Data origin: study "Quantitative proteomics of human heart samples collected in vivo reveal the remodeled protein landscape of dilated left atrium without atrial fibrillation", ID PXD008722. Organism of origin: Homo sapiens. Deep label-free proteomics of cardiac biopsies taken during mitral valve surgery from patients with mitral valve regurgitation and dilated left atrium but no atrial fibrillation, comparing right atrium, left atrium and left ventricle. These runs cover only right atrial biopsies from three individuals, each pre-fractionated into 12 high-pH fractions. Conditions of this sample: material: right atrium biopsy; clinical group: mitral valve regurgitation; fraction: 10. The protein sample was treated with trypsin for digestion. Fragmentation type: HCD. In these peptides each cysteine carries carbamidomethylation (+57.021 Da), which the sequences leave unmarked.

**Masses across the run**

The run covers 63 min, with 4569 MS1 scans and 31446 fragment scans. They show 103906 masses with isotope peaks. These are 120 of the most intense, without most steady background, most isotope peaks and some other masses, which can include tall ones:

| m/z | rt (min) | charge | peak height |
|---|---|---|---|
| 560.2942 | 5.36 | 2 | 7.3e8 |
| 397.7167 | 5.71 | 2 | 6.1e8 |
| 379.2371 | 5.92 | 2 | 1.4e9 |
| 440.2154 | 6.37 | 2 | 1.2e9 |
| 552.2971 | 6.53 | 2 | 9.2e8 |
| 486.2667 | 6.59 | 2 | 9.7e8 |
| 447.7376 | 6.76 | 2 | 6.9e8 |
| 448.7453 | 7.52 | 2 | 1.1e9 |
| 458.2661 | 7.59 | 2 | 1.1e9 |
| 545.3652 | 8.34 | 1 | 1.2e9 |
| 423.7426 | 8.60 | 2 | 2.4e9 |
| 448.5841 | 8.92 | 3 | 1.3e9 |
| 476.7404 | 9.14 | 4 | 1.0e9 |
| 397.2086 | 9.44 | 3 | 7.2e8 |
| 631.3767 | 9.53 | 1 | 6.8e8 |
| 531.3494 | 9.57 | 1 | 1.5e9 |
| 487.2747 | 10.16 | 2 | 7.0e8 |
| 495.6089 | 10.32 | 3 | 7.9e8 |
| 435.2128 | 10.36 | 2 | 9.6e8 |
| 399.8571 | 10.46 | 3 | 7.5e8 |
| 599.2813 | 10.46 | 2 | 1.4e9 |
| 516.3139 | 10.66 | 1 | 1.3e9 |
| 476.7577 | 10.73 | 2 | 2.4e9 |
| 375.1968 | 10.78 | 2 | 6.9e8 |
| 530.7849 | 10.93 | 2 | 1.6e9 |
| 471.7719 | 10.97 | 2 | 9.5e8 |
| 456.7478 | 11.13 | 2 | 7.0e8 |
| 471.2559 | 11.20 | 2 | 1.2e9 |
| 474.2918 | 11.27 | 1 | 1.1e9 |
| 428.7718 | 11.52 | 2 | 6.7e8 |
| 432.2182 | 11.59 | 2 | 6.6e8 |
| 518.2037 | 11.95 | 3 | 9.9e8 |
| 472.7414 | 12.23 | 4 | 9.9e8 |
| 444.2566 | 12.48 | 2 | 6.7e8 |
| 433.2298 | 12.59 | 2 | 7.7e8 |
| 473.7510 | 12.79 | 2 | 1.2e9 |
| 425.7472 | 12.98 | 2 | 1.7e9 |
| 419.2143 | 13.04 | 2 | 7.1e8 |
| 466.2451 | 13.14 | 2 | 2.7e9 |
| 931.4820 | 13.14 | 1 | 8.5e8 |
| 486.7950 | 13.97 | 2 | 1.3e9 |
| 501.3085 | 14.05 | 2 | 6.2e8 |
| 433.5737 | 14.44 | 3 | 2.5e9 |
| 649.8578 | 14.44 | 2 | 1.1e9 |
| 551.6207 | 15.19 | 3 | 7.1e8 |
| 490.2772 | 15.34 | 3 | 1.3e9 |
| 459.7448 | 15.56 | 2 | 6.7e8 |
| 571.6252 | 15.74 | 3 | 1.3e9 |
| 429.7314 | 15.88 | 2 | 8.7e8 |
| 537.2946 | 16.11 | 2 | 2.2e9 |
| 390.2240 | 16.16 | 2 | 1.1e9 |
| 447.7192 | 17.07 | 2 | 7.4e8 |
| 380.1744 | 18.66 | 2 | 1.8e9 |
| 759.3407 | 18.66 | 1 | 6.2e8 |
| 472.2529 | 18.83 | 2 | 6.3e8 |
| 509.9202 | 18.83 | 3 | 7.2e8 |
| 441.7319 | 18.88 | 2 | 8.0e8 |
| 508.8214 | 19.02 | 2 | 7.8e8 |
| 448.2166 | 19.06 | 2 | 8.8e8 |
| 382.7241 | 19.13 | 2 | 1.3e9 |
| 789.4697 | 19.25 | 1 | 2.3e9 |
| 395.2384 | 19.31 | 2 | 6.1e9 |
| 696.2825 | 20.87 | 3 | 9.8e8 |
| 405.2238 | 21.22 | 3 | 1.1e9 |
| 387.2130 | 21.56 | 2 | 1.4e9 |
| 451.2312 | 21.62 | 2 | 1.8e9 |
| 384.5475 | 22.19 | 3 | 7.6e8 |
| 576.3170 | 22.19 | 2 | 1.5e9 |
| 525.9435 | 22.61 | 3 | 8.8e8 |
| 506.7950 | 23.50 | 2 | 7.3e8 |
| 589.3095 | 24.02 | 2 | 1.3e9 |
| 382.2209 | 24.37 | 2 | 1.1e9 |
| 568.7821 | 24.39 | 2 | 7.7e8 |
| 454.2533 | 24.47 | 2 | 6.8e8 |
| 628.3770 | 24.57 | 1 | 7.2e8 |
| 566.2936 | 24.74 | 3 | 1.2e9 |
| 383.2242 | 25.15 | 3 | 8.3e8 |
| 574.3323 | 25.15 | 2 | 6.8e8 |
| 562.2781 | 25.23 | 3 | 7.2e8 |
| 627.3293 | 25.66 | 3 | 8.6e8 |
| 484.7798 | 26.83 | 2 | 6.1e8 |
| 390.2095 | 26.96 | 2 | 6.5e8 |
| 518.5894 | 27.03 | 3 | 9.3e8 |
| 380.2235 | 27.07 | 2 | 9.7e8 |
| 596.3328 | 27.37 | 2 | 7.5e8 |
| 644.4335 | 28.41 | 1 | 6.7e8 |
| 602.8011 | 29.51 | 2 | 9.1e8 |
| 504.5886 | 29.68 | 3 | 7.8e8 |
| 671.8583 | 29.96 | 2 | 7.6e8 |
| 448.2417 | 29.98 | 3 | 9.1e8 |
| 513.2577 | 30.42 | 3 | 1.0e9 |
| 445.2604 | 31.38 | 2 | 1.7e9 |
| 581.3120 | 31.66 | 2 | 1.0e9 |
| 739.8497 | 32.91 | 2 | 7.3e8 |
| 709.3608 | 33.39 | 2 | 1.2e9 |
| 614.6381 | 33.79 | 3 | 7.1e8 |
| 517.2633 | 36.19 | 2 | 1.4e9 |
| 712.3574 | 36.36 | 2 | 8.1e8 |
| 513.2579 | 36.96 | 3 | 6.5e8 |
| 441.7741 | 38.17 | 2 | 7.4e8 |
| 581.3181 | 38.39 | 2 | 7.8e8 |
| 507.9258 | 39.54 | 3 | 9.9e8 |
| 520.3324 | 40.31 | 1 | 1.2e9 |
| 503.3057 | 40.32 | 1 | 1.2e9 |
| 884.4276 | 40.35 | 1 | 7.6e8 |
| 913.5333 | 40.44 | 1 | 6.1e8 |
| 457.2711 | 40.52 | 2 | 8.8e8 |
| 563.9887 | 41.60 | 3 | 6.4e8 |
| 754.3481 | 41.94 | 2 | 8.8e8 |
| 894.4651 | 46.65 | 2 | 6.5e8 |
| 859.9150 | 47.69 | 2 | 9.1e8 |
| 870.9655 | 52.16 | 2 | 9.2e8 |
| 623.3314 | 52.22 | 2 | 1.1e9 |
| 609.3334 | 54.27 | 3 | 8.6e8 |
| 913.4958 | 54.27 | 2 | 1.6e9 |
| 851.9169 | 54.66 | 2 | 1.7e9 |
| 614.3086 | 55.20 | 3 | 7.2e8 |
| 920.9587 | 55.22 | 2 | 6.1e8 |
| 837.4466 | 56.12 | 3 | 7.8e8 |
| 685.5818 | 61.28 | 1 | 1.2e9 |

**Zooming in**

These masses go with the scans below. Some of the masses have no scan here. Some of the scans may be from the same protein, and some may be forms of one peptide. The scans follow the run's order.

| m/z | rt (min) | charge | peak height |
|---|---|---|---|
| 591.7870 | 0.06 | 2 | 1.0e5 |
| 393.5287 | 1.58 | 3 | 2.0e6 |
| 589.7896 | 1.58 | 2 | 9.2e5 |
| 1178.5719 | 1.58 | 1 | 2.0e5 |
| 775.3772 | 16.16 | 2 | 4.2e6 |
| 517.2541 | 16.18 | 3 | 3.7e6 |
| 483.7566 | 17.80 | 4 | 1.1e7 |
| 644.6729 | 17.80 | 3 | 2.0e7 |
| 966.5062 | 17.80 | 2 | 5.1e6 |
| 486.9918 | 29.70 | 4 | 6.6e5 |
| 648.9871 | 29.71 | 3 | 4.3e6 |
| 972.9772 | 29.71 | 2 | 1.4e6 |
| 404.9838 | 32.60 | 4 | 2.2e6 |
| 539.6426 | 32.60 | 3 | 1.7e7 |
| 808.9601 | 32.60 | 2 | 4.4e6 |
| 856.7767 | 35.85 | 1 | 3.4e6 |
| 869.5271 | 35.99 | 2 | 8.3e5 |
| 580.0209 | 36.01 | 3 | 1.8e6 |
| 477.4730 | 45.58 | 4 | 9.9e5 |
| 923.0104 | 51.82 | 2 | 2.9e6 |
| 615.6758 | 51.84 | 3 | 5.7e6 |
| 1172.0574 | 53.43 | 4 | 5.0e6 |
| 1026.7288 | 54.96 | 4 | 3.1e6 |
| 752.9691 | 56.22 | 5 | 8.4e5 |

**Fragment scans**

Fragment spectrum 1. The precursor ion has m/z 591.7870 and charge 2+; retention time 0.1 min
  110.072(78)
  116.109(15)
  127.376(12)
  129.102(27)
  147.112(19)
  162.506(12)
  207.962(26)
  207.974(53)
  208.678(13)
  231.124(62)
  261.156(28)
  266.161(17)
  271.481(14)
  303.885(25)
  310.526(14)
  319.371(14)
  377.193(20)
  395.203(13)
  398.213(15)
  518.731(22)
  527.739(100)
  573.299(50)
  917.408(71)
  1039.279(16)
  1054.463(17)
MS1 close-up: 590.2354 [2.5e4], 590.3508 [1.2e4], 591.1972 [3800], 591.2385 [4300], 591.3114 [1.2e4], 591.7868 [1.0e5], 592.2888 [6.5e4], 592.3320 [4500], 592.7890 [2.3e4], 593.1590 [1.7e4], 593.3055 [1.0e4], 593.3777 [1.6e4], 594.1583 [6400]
Proposed sequence: KHEW(kyn)EAHNK
How sure: probable
Ions assigned: 147.112 (y1), 261.156 (y2), 398.213 (y3), 917.408 (y7), 1054.463 (y8), 527.739 (y8(2+)), 266.161 (b2), 395.203 (b3), 518.731 (b8(2+)), 129.102 (y1-H2O), 377.193 (b3-H2O), 110.072 (imm H)

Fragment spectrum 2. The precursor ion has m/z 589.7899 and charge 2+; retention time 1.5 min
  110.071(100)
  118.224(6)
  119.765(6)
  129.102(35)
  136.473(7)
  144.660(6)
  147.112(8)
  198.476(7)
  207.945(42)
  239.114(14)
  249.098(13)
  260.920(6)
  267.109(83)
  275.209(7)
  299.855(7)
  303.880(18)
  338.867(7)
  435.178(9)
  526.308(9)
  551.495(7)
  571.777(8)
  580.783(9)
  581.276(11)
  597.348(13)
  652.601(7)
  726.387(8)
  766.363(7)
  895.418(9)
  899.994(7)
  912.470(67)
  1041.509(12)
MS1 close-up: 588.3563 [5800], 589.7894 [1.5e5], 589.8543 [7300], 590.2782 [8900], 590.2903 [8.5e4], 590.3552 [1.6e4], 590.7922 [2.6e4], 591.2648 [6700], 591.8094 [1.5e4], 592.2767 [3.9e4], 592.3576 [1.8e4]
Proposed sequence: HEWEAHNKK
How sure: secure
Ions assigned: 147.112 (y1), 275.209 (y2), 526.308 (y4), 597.348 (y5), 726.387 (y6), 912.470 (y7), 1041.509 (y8), 267.109 (b2), 129.102 (y1-H2O), 249.098 (b2-H2O), 435.178 (b3-H2O), 239.114 (a2), 580.783 (p-H2O(2+)), 581.276 (p-NH3(2+)), 110.071 (imm H)

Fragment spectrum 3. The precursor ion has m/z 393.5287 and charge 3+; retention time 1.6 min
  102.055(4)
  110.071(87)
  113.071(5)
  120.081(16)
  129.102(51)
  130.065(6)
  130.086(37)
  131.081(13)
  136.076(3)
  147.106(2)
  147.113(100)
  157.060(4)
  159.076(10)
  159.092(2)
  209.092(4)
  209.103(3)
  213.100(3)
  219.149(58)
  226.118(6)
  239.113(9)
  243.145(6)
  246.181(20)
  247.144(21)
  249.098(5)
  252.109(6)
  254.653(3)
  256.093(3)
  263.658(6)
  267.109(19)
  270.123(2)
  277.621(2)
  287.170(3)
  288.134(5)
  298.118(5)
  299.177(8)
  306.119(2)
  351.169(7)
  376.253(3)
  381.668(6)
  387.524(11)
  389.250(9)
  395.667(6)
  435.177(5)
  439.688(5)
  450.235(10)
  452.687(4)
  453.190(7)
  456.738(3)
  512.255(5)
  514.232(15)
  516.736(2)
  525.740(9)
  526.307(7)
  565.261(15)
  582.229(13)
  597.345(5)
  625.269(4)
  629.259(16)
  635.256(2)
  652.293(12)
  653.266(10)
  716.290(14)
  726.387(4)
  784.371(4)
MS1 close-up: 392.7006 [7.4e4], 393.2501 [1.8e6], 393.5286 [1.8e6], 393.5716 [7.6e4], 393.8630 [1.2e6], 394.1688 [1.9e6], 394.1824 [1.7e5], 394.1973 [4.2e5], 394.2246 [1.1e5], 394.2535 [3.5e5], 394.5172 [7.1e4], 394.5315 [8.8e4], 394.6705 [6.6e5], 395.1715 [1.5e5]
Same neutral mass as scan 2, at another charge and at about the same time. The peaks in common include that scan's b2, y1, y4, y5 and y6.
Proposed sequence: HEWEAHNKK
How sure: secure
Ions assigned: 147.113 (y1), 389.250 (y3), 526.307 (y4), 263.658 (y4(2+)), 597.345 (y5), 299.177 (y5(2+)), 726.387 (y6), 456.738 (y7(2+)), 267.109 (b2), 453.190 (b3), 582.229 (b4), 653.266 (b5), 395.667 (b6(2+)), 452.687 (b7(2+)), 516.736 (b8(2+)), 129.102 (y1-H2O), 130.086 (y1-NH3), 512.255 (y8-H2O(2+)), 249.098 (b2-H2O), 435.177 (b3-H2O), 635.256 (b5-H2O), 239.113 (a2), 625.269 (a5), 387.524 (p-H2O(3+)), 209.103 (int AH), 243.145 (int NK), 252.109 (int HN), 102.055 (imm E), 110.071 (imm H), 159.092 (imm W)
Likely interfering peptide: ASDYGM(ox)K (2+), giving 159.076 (b2), 351.169 (y3), 514.232 (y4), 629.259 (y5), 716.290 (y6)

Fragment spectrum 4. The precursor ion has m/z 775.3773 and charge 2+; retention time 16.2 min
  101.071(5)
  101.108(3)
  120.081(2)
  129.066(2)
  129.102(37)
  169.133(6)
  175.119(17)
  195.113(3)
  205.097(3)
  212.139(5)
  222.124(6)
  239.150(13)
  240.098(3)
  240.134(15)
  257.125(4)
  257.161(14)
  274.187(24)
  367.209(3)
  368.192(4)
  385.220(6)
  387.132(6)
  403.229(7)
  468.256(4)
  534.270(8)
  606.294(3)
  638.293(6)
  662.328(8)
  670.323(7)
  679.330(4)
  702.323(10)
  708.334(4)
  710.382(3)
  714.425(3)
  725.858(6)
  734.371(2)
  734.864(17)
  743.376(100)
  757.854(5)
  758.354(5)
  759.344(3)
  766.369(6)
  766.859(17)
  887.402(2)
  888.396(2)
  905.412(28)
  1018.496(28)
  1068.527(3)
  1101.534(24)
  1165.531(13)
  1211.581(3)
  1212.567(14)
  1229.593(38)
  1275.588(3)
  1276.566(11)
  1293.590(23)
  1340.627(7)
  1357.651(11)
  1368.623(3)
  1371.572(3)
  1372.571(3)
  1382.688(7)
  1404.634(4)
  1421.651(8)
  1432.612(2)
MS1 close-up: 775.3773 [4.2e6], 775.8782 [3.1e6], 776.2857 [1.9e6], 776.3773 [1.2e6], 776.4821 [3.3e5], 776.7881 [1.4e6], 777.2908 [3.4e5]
Proposed sequence: KQQM(ox)LENQMEVR
How sure: secure
Ions assigned: 175.119 (y1), 274.187 (y2), 403.229 (y3), 534.270 (y4), 662.328 (y5), 905.412 (y7), 1018.496 (y8), 1165.531 (y9), 1293.590 (y10), 1421.651 (y11), 257.161 (b2), 385.220 (b3), 1276.566 (b10), 758.354 (y6-H2O), 759.344 (y6-NH3), 887.402 (y7-H2O), 1101.534 (y9-CH4SO), 1229.593 (y10-CH4SO), 1275.588 (y10-H2O), 638.293 (y10-H2O(2+)), 1357.651 (y11-CH4SO), 1404.634 (y11-NH3), 702.323 (y11-H2O(2+)), 239.150 (b2-H2O), 240.134 (b2-NH3), 367.209 (b3-H2O), 368.192 (b3-NH3), 468.256 (b4-CH4SO), 710.382 (b6-CH4SO), 1212.567 (b10-CH4SO), 101.108 (a1), 743.376 (p-CH4SO(2+)), 766.369 (p-H2O(2+)), 766.859 (p-NH3(2+)), 257.125 (int QQ), 101.071 (imm Q)

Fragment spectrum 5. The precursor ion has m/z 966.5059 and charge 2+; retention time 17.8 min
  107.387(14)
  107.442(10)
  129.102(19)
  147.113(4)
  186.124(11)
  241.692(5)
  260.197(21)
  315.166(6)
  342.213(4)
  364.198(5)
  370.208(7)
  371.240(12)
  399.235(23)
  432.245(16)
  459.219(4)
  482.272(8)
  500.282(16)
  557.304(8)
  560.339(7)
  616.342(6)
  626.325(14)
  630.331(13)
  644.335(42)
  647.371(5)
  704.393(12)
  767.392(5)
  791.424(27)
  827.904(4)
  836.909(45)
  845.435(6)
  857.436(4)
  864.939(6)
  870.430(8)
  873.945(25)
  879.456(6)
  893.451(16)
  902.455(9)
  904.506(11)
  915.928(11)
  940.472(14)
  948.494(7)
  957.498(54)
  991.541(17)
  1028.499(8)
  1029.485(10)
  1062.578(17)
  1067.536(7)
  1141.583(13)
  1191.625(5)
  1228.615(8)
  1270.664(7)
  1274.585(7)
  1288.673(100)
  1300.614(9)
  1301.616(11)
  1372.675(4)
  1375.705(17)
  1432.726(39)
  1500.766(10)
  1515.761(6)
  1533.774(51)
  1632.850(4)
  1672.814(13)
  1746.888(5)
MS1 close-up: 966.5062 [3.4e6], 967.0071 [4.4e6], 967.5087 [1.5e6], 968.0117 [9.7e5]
Proposed sequence: GKGGVTGSPEASISGSKGDLK
How sure: secure
Ions assigned: 147.113 (y1), 260.197 (y2), 432.245 (y4), 560.339 (y5), 647.371 (y6), 704.393 (y7), 791.424 (y8), 904.506 (y9), 991.541 (y10), 1062.578 (y11), 1191.625 (y12), 1288.673 (y13), 1375.705 (y14), 1432.726 (y15), 1533.774 (y16), 767.392 (y16(2+)), 1632.850 (y17), 845.435 (y18(2+)), 1746.888 (y19), 873.945 (y19(2+)), 186.124 (b2), 399.235 (b5), 500.282 (b6), 557.304 (b7), 644.335 (b8), 870.430 (b10), 1028.499 (b12), 1141.583 (b13), 1228.615 (b14), 1372.675 (b16), 1500.766 (b17), 1672.814 (b19), 836.909 (b19(2+)), 893.451 (b20(2+)), 129.102 (y1-H2O), 1270.664 (y13-H2O), 1515.761 (y16-H2O), 864.939 (y19-H2O(2+)), 482.272 (b6-H2O), 626.325 (b8-H2O), 827.904 (b19-H2O(2+)), 371.240 (a5), 616.342 (a8), 957.498 (p-H2O(2+)), 315.166 (int GGVT), 342.213 (int KGGV)

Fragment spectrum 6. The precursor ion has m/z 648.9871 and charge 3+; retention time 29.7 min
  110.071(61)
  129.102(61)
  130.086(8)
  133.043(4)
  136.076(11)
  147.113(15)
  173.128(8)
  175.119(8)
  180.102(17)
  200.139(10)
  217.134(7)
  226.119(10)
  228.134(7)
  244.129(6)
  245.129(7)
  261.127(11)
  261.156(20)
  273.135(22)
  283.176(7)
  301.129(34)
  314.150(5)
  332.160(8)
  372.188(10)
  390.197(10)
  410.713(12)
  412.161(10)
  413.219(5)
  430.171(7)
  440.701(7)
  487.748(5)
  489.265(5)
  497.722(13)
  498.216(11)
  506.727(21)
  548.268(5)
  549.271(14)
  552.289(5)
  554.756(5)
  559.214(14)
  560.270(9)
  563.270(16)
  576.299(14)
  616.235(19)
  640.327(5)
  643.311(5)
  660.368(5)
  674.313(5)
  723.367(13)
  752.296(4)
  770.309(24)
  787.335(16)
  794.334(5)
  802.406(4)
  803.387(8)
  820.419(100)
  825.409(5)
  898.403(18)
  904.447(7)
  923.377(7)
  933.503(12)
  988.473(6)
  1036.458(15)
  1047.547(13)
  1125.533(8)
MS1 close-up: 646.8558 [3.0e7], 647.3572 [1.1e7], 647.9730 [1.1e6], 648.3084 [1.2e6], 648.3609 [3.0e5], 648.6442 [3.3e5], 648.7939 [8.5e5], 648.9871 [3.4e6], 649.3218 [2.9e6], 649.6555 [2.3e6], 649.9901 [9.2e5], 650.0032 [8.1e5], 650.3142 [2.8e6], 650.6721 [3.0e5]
Proposed sequence: HYEEGPGKNLPFSVENK
How sure: secure
Ions assigned: 147.113 (y1), 261.156 (y2), 390.197 (y3), 489.265 (y4), 576.299 (y5), 723.367 (y6), 820.419 (y7), 410.713 (y7(2+)), 933.503 (y8), 1047.547 (y9), 904.447 (y16(2+)), 301.129 (b2), 430.171 (b3), 559.214 (b4), 616.235 (b5), 770.309 (b7), 898.403 (b8), 506.727 (b9(2+)), 1125.533 (b10), 563.270 (b10(2+)), 129.102 (y1-H2O), 130.086 (y1-NH3), 244.129 (y2-NH3), 372.188 (y3-H2O), 802.406 (y7-H2O), 803.387 (y7-NH3), 412.161 (b3-H2O), 752.296 (b7-H2O), 440.701 (b8-H2O(2+)), 497.722 (b9-H2O(2+)), 498.216 (b9-NH3(2+)), 554.756 (b10-NH3(2+)), 273.135 (a2), 643.311 (p-NH3(3+)), 200.139 (int NL-CO), 217.134 (int PF-CO), 228.134 (int NL), 245.129 (int PF), 283.176 (int PGK), 314.150 (int PFS-H2O), 332.160 (int PFS), 560.270 (int PFSVE), 674.313 (int PFSVEN), 110.071 (imm H), 136.076 (imm Y)

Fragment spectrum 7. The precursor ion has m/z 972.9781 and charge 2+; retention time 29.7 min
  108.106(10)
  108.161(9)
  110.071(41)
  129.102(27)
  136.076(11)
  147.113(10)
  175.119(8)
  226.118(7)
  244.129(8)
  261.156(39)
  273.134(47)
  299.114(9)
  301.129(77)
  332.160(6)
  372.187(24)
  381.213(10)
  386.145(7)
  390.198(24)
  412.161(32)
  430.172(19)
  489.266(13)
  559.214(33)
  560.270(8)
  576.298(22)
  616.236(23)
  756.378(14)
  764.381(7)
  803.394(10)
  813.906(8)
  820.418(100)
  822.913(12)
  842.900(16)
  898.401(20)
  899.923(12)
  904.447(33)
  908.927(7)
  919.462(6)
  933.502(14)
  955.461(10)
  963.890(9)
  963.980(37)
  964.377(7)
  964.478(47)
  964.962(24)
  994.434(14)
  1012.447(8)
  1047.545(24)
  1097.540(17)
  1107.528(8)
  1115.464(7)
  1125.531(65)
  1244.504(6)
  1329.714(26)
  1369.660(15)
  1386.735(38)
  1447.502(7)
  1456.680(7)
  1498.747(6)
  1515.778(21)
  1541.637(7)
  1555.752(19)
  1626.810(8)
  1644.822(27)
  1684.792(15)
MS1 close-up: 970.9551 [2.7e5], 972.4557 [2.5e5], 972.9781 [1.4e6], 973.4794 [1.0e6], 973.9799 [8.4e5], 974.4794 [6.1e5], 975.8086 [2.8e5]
Same neutral mass as scan 6, at another charge and at about the same time. Shared peaks include scan 6's y2, y3, y4, y5, y7, y8, y9 and y16(2+).
Proposed sequence: HYEEGPGKNLPFSVENK
How sure: secure
Ions assigned: 147.113 (y1), 261.156 (y2), 390.198 (y3), 489.266 (y4), 576.298 (y5), 820.418 (y7), 933.502 (y8), 1047.545 (y9), 1329.714 (y12), 1386.735 (y13), 1515.778 (y14), 1644.822 (y15), 822.913 (y15(2+)), 904.447 (y16(2+)), 301.129 (b2), 430.172 (b3), 559.214 (b4), 616.236 (b5), 898.401 (b8), 1012.447 (b9), 1125.531 (b10), 1369.660 (b12), 1456.680 (b13), 1555.752 (b14), 1684.792 (b15), 842.900 (b15(2+)), 899.923 (b16(2+)), 129.102 (y1-H2O), 244.129 (y2-NH3), 372.187 (y3-H2O), 803.394 (y7-NH3), 1498.747 (y14-NH3), 1626.810 (y15-H2O), 813.906 (y15-H2O(2+)), 412.161 (b3-H2O), 994.434 (b9-H2O), 1107.528 (b10-H2O), 273.134 (a2), 1097.540 (a10), 332.160 (int PFS), 560.270 (int PFSVE), 110.071 (imm H), 136.076 (imm Y)

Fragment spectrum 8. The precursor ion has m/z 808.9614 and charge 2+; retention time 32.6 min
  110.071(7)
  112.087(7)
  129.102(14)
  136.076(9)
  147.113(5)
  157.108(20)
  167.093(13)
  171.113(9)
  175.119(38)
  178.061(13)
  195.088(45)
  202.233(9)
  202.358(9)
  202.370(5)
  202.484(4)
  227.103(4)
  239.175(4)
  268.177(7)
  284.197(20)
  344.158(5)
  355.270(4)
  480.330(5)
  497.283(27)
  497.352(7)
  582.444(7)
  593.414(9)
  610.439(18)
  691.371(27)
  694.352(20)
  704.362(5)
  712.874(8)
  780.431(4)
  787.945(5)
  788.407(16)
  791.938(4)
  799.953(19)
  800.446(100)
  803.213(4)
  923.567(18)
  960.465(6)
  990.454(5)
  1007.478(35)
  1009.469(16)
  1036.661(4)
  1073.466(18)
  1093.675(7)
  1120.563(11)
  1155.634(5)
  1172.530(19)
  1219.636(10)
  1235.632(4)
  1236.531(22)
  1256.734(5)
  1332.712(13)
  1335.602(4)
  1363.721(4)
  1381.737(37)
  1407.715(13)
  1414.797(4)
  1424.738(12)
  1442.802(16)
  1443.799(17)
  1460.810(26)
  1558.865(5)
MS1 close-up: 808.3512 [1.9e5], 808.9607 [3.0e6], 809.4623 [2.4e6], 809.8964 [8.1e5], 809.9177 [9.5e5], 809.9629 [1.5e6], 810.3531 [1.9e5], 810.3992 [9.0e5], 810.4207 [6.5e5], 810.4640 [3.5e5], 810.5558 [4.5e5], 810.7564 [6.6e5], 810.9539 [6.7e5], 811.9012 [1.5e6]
Proposed sequence: RKLVIPSELGYGER
How sure: secure
Ions assigned: 175.119 (y1), 694.352 (y6), 1007.478 (y9), 1120.563 (y10), 1219.636 (y11), 1332.712 (y12), 1460.810 (y13), 497.352 (b4), 610.439 (b5), 923.567 (b8), 1093.675 (b10), 1256.734 (b11), 1442.802 (b13), 157.108 (y1-H2O), 344.158 (y3-NH3), 990.454 (y9-NH3), 268.177 (b2-NH3), 480.330 (b4-NH3), 593.414 (b5-NH3), 582.444 (a5), 1414.797 (a13), 799.953 (p-H2O(2+)), 800.446 (p-NH3(2+)), 171.113 (int LG), 112.087 (imm R-NH3), 136.076 (imm Y), 1443.799 (b13 13C)

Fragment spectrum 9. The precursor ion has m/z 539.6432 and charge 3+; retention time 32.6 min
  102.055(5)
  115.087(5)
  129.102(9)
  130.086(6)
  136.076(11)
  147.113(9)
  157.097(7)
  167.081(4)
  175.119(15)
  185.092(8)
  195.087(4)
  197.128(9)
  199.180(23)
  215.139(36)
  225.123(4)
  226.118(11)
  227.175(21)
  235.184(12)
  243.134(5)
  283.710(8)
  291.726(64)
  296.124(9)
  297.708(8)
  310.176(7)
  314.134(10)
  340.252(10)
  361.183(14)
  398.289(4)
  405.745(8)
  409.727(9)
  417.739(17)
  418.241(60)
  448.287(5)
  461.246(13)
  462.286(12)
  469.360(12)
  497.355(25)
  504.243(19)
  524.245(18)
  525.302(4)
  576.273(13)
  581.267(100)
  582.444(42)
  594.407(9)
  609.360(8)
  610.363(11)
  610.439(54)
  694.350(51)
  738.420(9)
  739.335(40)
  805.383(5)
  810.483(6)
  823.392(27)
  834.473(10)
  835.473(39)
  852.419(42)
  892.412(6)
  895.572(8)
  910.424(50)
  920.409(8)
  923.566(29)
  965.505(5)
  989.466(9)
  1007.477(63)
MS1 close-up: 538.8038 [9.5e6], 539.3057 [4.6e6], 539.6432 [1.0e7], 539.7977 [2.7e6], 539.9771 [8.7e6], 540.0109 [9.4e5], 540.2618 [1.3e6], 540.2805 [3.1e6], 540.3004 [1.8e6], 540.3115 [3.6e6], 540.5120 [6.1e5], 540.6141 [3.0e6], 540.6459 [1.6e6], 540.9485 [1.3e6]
Same neutral mass as scan 8, in a different charge state and at about the same time. The peaks in common include scan 8's b4, b5, b8, y1, y6 and y9.
Proposed sequence: RKLVIPSELGYGER
How sure: secure
Ions assigned: 175.119 (y1), 361.183 (y3), 524.245 (y4), 581.267 (y5), 694.350 (y6), 823.392 (y7), 910.424 (y8), 1007.477 (y9), 504.243 (y9(2+)), 398.289 (b3), 497.355 (b4), 610.439 (b5), 923.566 (b8), 462.286 (b8(2+)), 805.383 (y7-H2O), 892.412 (y8-H2O), 989.466 (y9-H2O), 469.360 (a4), 582.444 (a5), 895.572 (a8), 157.097 (int PS-CO), 167.081 (int PS-H2O), 185.092 (int PS), 215.139 (int EL-CO), 225.123 (int EL-H2O), 243.134 (int EL), 296.124 (int PSE-H2O), 314.134 (int PSE), 102.055 (imm E), 136.076 (imm Y)

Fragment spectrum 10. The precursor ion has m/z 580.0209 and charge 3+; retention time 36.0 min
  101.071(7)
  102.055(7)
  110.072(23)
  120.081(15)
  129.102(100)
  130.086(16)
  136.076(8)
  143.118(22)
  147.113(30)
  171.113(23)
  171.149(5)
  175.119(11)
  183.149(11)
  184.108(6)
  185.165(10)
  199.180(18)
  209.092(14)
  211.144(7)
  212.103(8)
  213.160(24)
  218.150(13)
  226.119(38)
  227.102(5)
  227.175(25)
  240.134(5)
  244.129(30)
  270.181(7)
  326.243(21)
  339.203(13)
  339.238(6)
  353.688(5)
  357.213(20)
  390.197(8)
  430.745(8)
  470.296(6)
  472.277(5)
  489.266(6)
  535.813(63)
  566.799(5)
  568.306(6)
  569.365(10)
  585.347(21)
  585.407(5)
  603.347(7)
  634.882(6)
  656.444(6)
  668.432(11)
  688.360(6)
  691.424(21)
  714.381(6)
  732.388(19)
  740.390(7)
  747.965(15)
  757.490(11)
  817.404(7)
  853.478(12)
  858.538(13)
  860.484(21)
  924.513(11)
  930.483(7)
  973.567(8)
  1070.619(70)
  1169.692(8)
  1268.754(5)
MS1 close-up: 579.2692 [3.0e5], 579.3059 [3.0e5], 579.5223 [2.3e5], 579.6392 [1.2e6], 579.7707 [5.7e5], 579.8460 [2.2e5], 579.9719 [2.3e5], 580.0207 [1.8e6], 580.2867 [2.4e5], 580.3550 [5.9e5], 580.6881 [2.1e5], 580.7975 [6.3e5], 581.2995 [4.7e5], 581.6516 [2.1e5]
Proposed sequence: DKIIVVPLKENSALAK
How sure: secure
Ions assigned: 147.113 (y1), 218.150 (y2), 603.347 (y6), 732.388 (y7), 860.484 (y8), 430.745 (y8(2+)), 973.567 (y9), 1070.619 (y10), 535.813 (y10(2+)), 1169.692 (y11), 585.347 (y11(2+)), 1268.754 (y12), 634.882 (y12(2+)), 691.424 (y13(2+)), 747.965 (y14(2+)), 244.129 (b2), 357.213 (b3), 470.296 (b4), 569.365 (b5), 668.432 (b6), 129.102 (y1-H2O), 130.086 (y1-NH3), 472.277 (y5-NH3), 714.381 (y7-H2O), 226.119 (b2-H2O), 227.102 (b2-NH3), 339.203 (b3-H2O), 183.149 (int PL-CO), 185.165 (int IV-CO), 199.180 (int II-CO), 211.144 (int PL), 213.160 (int IV), 227.175 (int II), 326.243 (int IIV), 339.238 (int PLK), 102.055 (imm E)
Likely interfering peptide: ASAATTAILIAR (2+), giving 175.119 (y1), 585.407 (y5), 656.444 (y6), 757.490 (y7), 858.538 (y8)

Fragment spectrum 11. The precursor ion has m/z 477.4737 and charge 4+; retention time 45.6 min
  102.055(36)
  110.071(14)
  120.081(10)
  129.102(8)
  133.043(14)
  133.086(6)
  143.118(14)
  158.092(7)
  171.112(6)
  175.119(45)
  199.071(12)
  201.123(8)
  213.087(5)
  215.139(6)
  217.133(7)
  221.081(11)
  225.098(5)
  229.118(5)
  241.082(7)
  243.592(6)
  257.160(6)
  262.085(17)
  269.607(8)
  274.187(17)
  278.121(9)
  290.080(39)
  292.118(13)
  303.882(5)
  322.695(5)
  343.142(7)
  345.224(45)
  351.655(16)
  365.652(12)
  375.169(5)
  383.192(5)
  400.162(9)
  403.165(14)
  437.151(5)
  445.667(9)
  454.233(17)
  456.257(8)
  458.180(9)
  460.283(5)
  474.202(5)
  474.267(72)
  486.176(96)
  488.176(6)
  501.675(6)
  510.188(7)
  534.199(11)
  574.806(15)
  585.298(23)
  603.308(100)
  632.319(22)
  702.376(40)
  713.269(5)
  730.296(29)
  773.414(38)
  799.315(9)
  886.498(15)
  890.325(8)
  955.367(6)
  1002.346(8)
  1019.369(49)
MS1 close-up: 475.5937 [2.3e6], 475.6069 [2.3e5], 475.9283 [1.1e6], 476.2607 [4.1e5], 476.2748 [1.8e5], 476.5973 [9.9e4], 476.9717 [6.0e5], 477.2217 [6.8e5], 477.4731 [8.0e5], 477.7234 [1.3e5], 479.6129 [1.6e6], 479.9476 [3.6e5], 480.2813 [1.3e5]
Proposed sequence: HSM(ox)NPFCEIAVEEAVR picked at isotope +2
How sure: secure
Ions assigned: 175.119 (y1), 274.187 (y2), 345.224 (y3), 474.267 (y4), 603.308 (y5), 702.376 (y6), 773.414 (y7), 886.498 (y8), 225.098 (b2), 486.176 (b4), 243.592 (b4(2+)), 292.118 (b5(2+)), 730.296 (b6), 365.652 (b6(2+)), 890.325 (b7), 445.667 (b7(2+)), 1019.369 (b8), 510.188 (b8(2+)), 158.092 (y1-NH3), 257.160 (y2-NH3), 456.257 (y4-H2O), 585.298 (y5-H2O), 713.269 (b6-NH3), 437.151 (b7-NH3(2+)), 955.367 (b8-CH4SO), 1002.346 (b8-NH3), 501.675 (b8-NH3(2+)), 458.180 (a4), 143.118 (int AV-CO), 171.112 (int AV), 201.123 (int VE-CO), 229.118 (int VE), 262.085 (int M(ox)N), 290.080 (int CE), 403.165 (int CEI), 474.202 (int CEIA), 534.199 (int PFCE), 102.055 (imm E), 110.071 (imm H), 120.081 (imm F), 133.043 (imm C(cam))

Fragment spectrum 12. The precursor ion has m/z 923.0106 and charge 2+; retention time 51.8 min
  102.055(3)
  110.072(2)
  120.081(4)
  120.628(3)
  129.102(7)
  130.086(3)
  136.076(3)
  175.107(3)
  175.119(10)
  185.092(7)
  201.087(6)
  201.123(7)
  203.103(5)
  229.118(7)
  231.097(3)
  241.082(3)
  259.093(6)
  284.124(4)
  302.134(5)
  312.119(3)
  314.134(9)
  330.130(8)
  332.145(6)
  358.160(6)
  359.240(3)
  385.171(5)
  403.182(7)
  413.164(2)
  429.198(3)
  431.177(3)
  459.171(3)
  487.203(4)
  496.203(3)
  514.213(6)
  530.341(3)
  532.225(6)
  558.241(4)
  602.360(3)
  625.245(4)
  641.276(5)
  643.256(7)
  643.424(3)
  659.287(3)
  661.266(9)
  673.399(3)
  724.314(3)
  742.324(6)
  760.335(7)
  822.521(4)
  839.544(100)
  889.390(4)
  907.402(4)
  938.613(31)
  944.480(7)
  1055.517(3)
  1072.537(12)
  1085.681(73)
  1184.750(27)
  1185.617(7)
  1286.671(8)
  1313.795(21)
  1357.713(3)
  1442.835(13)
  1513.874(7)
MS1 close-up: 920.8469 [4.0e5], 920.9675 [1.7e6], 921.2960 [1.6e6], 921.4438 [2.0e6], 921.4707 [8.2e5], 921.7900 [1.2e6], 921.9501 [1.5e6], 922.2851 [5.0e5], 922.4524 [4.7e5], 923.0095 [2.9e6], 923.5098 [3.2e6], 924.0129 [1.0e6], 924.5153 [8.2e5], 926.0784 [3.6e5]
Proposed sequence: TTEAEEVFVPVLNIKR
How sure: secure
Ions assigned: 175.119 (y1), 530.341 (y4), 643.424 (y5), 839.544 (y7), 938.613 (y8), 1085.681 (y9), 1184.750 (y10), 1313.795 (y11), 1442.835 (y12), 1513.874 (y13), 203.103 (b2), 332.145 (b3), 403.182 (b4), 532.225 (b5), 661.266 (b6), 760.335 (b7), 907.402 (b8), 822.521 (y7-NH3), 185.092 (b2-H2O), 314.134 (b3-H2O), 385.171 (b4-H2O), 514.213 (b5-H2O), 643.256 (b6-H2O), 742.324 (b7-H2O), 889.390 (b8-H2O), 175.107 (a2), 201.087 (int EA), 201.123 (int EV-CO), 229.118 (int EV), 231.097 (int TE), 241.082 (int EE-H2O), 259.093 (int EE), 284.124 (int TEA-H2O), 302.134 (int TEA), 312.119 (int EAE-H2O), 330.130 (int EAE), 358.160 (int EEV), 429.198 (int AEEV), 431.177 (int TEAE), 459.171 (int EAEE), 102.055 (imm E), 120.081 (imm F)

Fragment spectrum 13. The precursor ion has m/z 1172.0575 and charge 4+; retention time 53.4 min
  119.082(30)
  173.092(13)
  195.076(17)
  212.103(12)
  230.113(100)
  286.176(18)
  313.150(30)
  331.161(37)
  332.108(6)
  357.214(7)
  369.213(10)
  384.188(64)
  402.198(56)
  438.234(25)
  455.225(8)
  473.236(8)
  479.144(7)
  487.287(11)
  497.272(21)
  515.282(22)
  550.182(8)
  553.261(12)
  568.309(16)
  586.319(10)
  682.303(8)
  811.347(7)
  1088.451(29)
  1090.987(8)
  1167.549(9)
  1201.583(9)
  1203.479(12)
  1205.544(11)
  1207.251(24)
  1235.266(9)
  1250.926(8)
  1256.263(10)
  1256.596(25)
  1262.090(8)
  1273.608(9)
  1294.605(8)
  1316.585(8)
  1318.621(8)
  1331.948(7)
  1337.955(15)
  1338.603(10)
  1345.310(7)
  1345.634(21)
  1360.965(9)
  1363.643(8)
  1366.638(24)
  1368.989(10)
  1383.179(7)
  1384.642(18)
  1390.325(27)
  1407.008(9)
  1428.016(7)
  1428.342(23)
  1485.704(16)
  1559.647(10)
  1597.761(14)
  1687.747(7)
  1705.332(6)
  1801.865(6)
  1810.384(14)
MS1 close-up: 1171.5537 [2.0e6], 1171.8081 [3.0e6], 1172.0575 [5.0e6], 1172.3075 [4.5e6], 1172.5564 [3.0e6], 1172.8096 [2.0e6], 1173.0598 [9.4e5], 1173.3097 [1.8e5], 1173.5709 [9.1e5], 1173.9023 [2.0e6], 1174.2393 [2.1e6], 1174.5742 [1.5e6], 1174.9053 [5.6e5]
Proposed sequence: TQTAIASEDM(ox)PNTLTEAEKLLTQHENIKNEIDNYEEDYQK picked at isotope +2
How sure: secure
Ions assigned: 438.234 (y3), 553.261 (y4), 682.303 (y5), 811.347 (y6), 1088.451 (y8), 1203.479 (y9), 1559.647 (y12), 1687.747 (y13), 1090.987 (y17(2+)), 1205.544 (y19(2+)), 1262.090 (y20(2+)), 1318.621 (y21(2+)), 1597.761 (y26(2+)), 1810.384 (y30(2+)), 1207.251 (y30(3+)), 1256.263 (y31(3+)), 1294.605 (y32(3+)), 1366.638 (y34(3+)), 1428.016 (y36(3+)), 230.113 (b2), 331.161 (b3), 402.198 (b4), 515.282 (b5), 586.319 (b6), 1801.865 (y30-NH3(2+)), 212.103 (b2-H2O), 313.150 (b3-H2O), 384.188 (b4-H2O), 497.272 (b5-H2O), 568.309 (b6-H2O), 487.287 (a5), 173.092 (int TA), 286.176 (int TAI), 332.108 (int SED), 357.214 (int TAIA), 479.144 (int SEDM(ox)), 1256.596 (y31(3+) 13C), 1428.342 (y36(3+) 13C)

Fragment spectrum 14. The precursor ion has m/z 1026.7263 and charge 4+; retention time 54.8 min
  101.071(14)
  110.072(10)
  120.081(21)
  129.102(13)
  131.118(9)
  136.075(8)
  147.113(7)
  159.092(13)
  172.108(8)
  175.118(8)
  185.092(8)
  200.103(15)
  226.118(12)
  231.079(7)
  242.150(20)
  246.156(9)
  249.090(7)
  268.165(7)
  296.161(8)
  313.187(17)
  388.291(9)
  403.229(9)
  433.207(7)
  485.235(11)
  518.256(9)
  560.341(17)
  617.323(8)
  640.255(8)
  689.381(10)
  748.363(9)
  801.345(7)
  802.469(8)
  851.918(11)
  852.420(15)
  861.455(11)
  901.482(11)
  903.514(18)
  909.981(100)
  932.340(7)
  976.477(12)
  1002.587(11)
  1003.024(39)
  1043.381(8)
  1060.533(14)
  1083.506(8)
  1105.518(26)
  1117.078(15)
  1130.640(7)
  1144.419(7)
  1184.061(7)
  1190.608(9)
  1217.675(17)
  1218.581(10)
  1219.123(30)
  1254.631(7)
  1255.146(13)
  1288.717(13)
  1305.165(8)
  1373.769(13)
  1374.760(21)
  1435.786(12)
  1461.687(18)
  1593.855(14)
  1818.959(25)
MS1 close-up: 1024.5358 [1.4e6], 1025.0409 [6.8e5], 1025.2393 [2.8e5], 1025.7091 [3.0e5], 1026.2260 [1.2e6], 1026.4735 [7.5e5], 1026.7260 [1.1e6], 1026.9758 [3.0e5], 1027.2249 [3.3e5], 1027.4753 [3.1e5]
Proposed sequence: QAIDDDCNQTGQM(ox)TAGFLDWPQGTFASQVTLEGDKLK picked at isotope +2
How sure: probable
Ions assigned: 147.113 (y1), 388.291 (y3), 560.341 (y5), 689.381 (y6), 802.469 (y7), 903.514 (y8), 1002.587 (y9), 1130.640 (y10), 1217.675 (y11), 1288.717 (y12), 1435.786 (y13), 1593.855 (y15), 861.455 (y16(2+)), 1818.959 (y17), 909.981 (y17(2+)), 1003.024 (y18(2+)), 1060.533 (y19(2+)), 1117.078 (y20(2+)), 1190.608 (y21(2+)), 1219.123 (y22(2+)), 1254.631 (y23(2+)), 1305.165 (y24(2+)), 200.103 (b2), 313.187 (b3), 932.340 (b8), 129.102 (y1-H2O), 296.161 (b3-NH3), 640.255 (b6-H2O), 1043.381 (b9-NH3), 1144.419 (b10-NH3), 101.071 (a1), 172.108 (a2), 226.118 (int PQ), 231.079 (int M(ox)T-H2O), 249.090 (int M(ox)T), 433.207 (int GFLD), 120.081 (imm F), 159.092 (imm W)

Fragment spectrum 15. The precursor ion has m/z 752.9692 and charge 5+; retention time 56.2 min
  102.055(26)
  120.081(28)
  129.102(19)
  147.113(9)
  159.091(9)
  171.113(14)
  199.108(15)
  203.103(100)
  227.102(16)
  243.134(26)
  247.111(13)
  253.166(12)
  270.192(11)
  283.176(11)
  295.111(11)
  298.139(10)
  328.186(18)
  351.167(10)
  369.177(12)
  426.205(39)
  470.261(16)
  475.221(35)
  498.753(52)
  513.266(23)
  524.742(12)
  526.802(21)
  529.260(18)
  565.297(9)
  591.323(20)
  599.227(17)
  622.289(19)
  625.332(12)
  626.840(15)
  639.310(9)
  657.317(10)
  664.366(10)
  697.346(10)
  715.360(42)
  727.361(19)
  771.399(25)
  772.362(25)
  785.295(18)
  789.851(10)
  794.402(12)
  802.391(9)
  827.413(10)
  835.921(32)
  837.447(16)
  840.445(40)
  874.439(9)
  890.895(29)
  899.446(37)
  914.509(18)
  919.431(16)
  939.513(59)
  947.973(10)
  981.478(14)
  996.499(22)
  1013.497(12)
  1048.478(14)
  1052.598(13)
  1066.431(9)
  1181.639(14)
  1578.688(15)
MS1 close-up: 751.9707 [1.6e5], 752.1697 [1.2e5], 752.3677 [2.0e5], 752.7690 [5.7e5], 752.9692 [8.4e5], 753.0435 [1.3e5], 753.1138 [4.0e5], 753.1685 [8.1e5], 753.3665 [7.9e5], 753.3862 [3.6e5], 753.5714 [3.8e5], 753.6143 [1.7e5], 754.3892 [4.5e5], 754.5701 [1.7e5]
Proposed sequence: VAGEGALELVLEAAGAPTSTAAPEAGEDEGPPSPGKTEPS picked at isotope +1
How sure: probable
Ions assigned: 203.103 (y2), 715.360 (y7), 802.391 (y8), 899.446 (y9), 996.499 (y10), 498.753 (y10(2+)), 890.895 (y18(2+)), 171.113 (b2), 727.361 (b8), 840.445 (b9), 939.513 (b10), 1052.598 (b11), 1181.639 (b12), 697.346 (y7-H2O), 283.176 (int PGK), 298.139 (int APE), 369.177 (int AAPE), 513.266 (int PGKTE), 529.260 (int PTSTAA), 599.227 (int PEAGED), 102.055 (imm E)

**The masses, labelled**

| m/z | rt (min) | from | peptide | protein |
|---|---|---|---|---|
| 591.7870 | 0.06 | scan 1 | KHEW(kyn)EAHNK | SPTBN1 |
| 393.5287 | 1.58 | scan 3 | HEWEAHNKK | SPTBN1 |
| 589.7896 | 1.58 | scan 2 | HEWEAHNKK | SPTBN1 |
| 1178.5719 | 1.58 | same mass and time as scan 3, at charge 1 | HEWEAHNKK | SPTBN1 |
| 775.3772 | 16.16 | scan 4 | KQQM(ox)LENQMEVR | SPTBN1 |
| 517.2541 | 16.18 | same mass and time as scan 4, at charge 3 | KQQM(ox)LENQMEVR | SPTBN1 |
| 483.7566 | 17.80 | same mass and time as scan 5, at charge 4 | GKGGVTGSPEASISGSKGDLK | AHNAK |
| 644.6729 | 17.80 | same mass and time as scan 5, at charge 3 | GKGGVTGSPEASISGSKGDLK | AHNAK |
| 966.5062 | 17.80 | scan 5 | GKGGVTGSPEASISGSKGDLK | AHNAK |
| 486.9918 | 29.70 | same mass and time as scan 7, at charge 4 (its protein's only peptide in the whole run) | HYEEGPGKNLPFSVENK | COX7C (rests on one peptide) |
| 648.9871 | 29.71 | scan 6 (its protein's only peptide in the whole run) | HYEEGPGKNLPFSVENK | COX7C (rests on one peptide) |
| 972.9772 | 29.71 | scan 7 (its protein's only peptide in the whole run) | HYEEGPGKNLPFSVENK | COX7C (rests on one peptide) |
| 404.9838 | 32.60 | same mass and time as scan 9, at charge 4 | RKLVIPSELGYGER | FKBP2 |
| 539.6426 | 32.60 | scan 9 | RKLVIPSELGYGER | FKBP2 |
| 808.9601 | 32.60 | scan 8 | RKLVIPSELGYGER | FKBP2 |
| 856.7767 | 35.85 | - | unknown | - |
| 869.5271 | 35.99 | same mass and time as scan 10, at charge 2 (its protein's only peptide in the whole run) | DKIIVVPLKENSALAK | KIF13A (rests on one peptide) |
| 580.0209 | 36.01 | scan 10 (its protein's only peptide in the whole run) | DKIIVVPLKENSALAK | KIF13A (rests on one peptide) |
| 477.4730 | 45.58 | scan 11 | HSM(ox)NPFCEIAVEEAVR picked at isotope +2 | ETFB |
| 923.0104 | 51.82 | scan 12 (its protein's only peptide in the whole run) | TTEAEEVFVPVLNIKR | PRUNE1 (rests on one peptide) |
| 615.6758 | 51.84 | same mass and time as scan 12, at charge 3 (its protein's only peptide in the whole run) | TTEAEEVFVPVLNIKR | PRUNE1 (rests on one peptide) |
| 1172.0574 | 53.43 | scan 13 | TQTAIASEDM(ox)PNTLTEAEKLLTQHENIKNEIDNYEEDYQK picked at isotope +2 | SPTBN1 |
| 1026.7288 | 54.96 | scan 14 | QAIDDDCNQTGQM(ox)TAGFLDWPQGTFASQVTLEGDKLK picked at isotope +2 | ETFB |
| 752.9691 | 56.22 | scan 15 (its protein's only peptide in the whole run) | VAGEGALELVLEAAGAPTSTAAPEAGEDEGPPSPGKTEPS picked at isotope +1 | DNLZ (rests on one peptide) |

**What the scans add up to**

- Scans 1, 2, 3, 4 and 13: 4 peptides of Spectrin beta chain, non-erythrocytic 1 (SPTBN1, Q01082). These scans cover residues 1081-1120, 1421-1432 and 2207-2216 of its 2364 residues.
- Scans 11 and 14: 2 peptides of Electron transfer flavoprotein subunit beta (ETFB, P38117). These scans cover residues 36-51 and 125-161 of its 255 residues.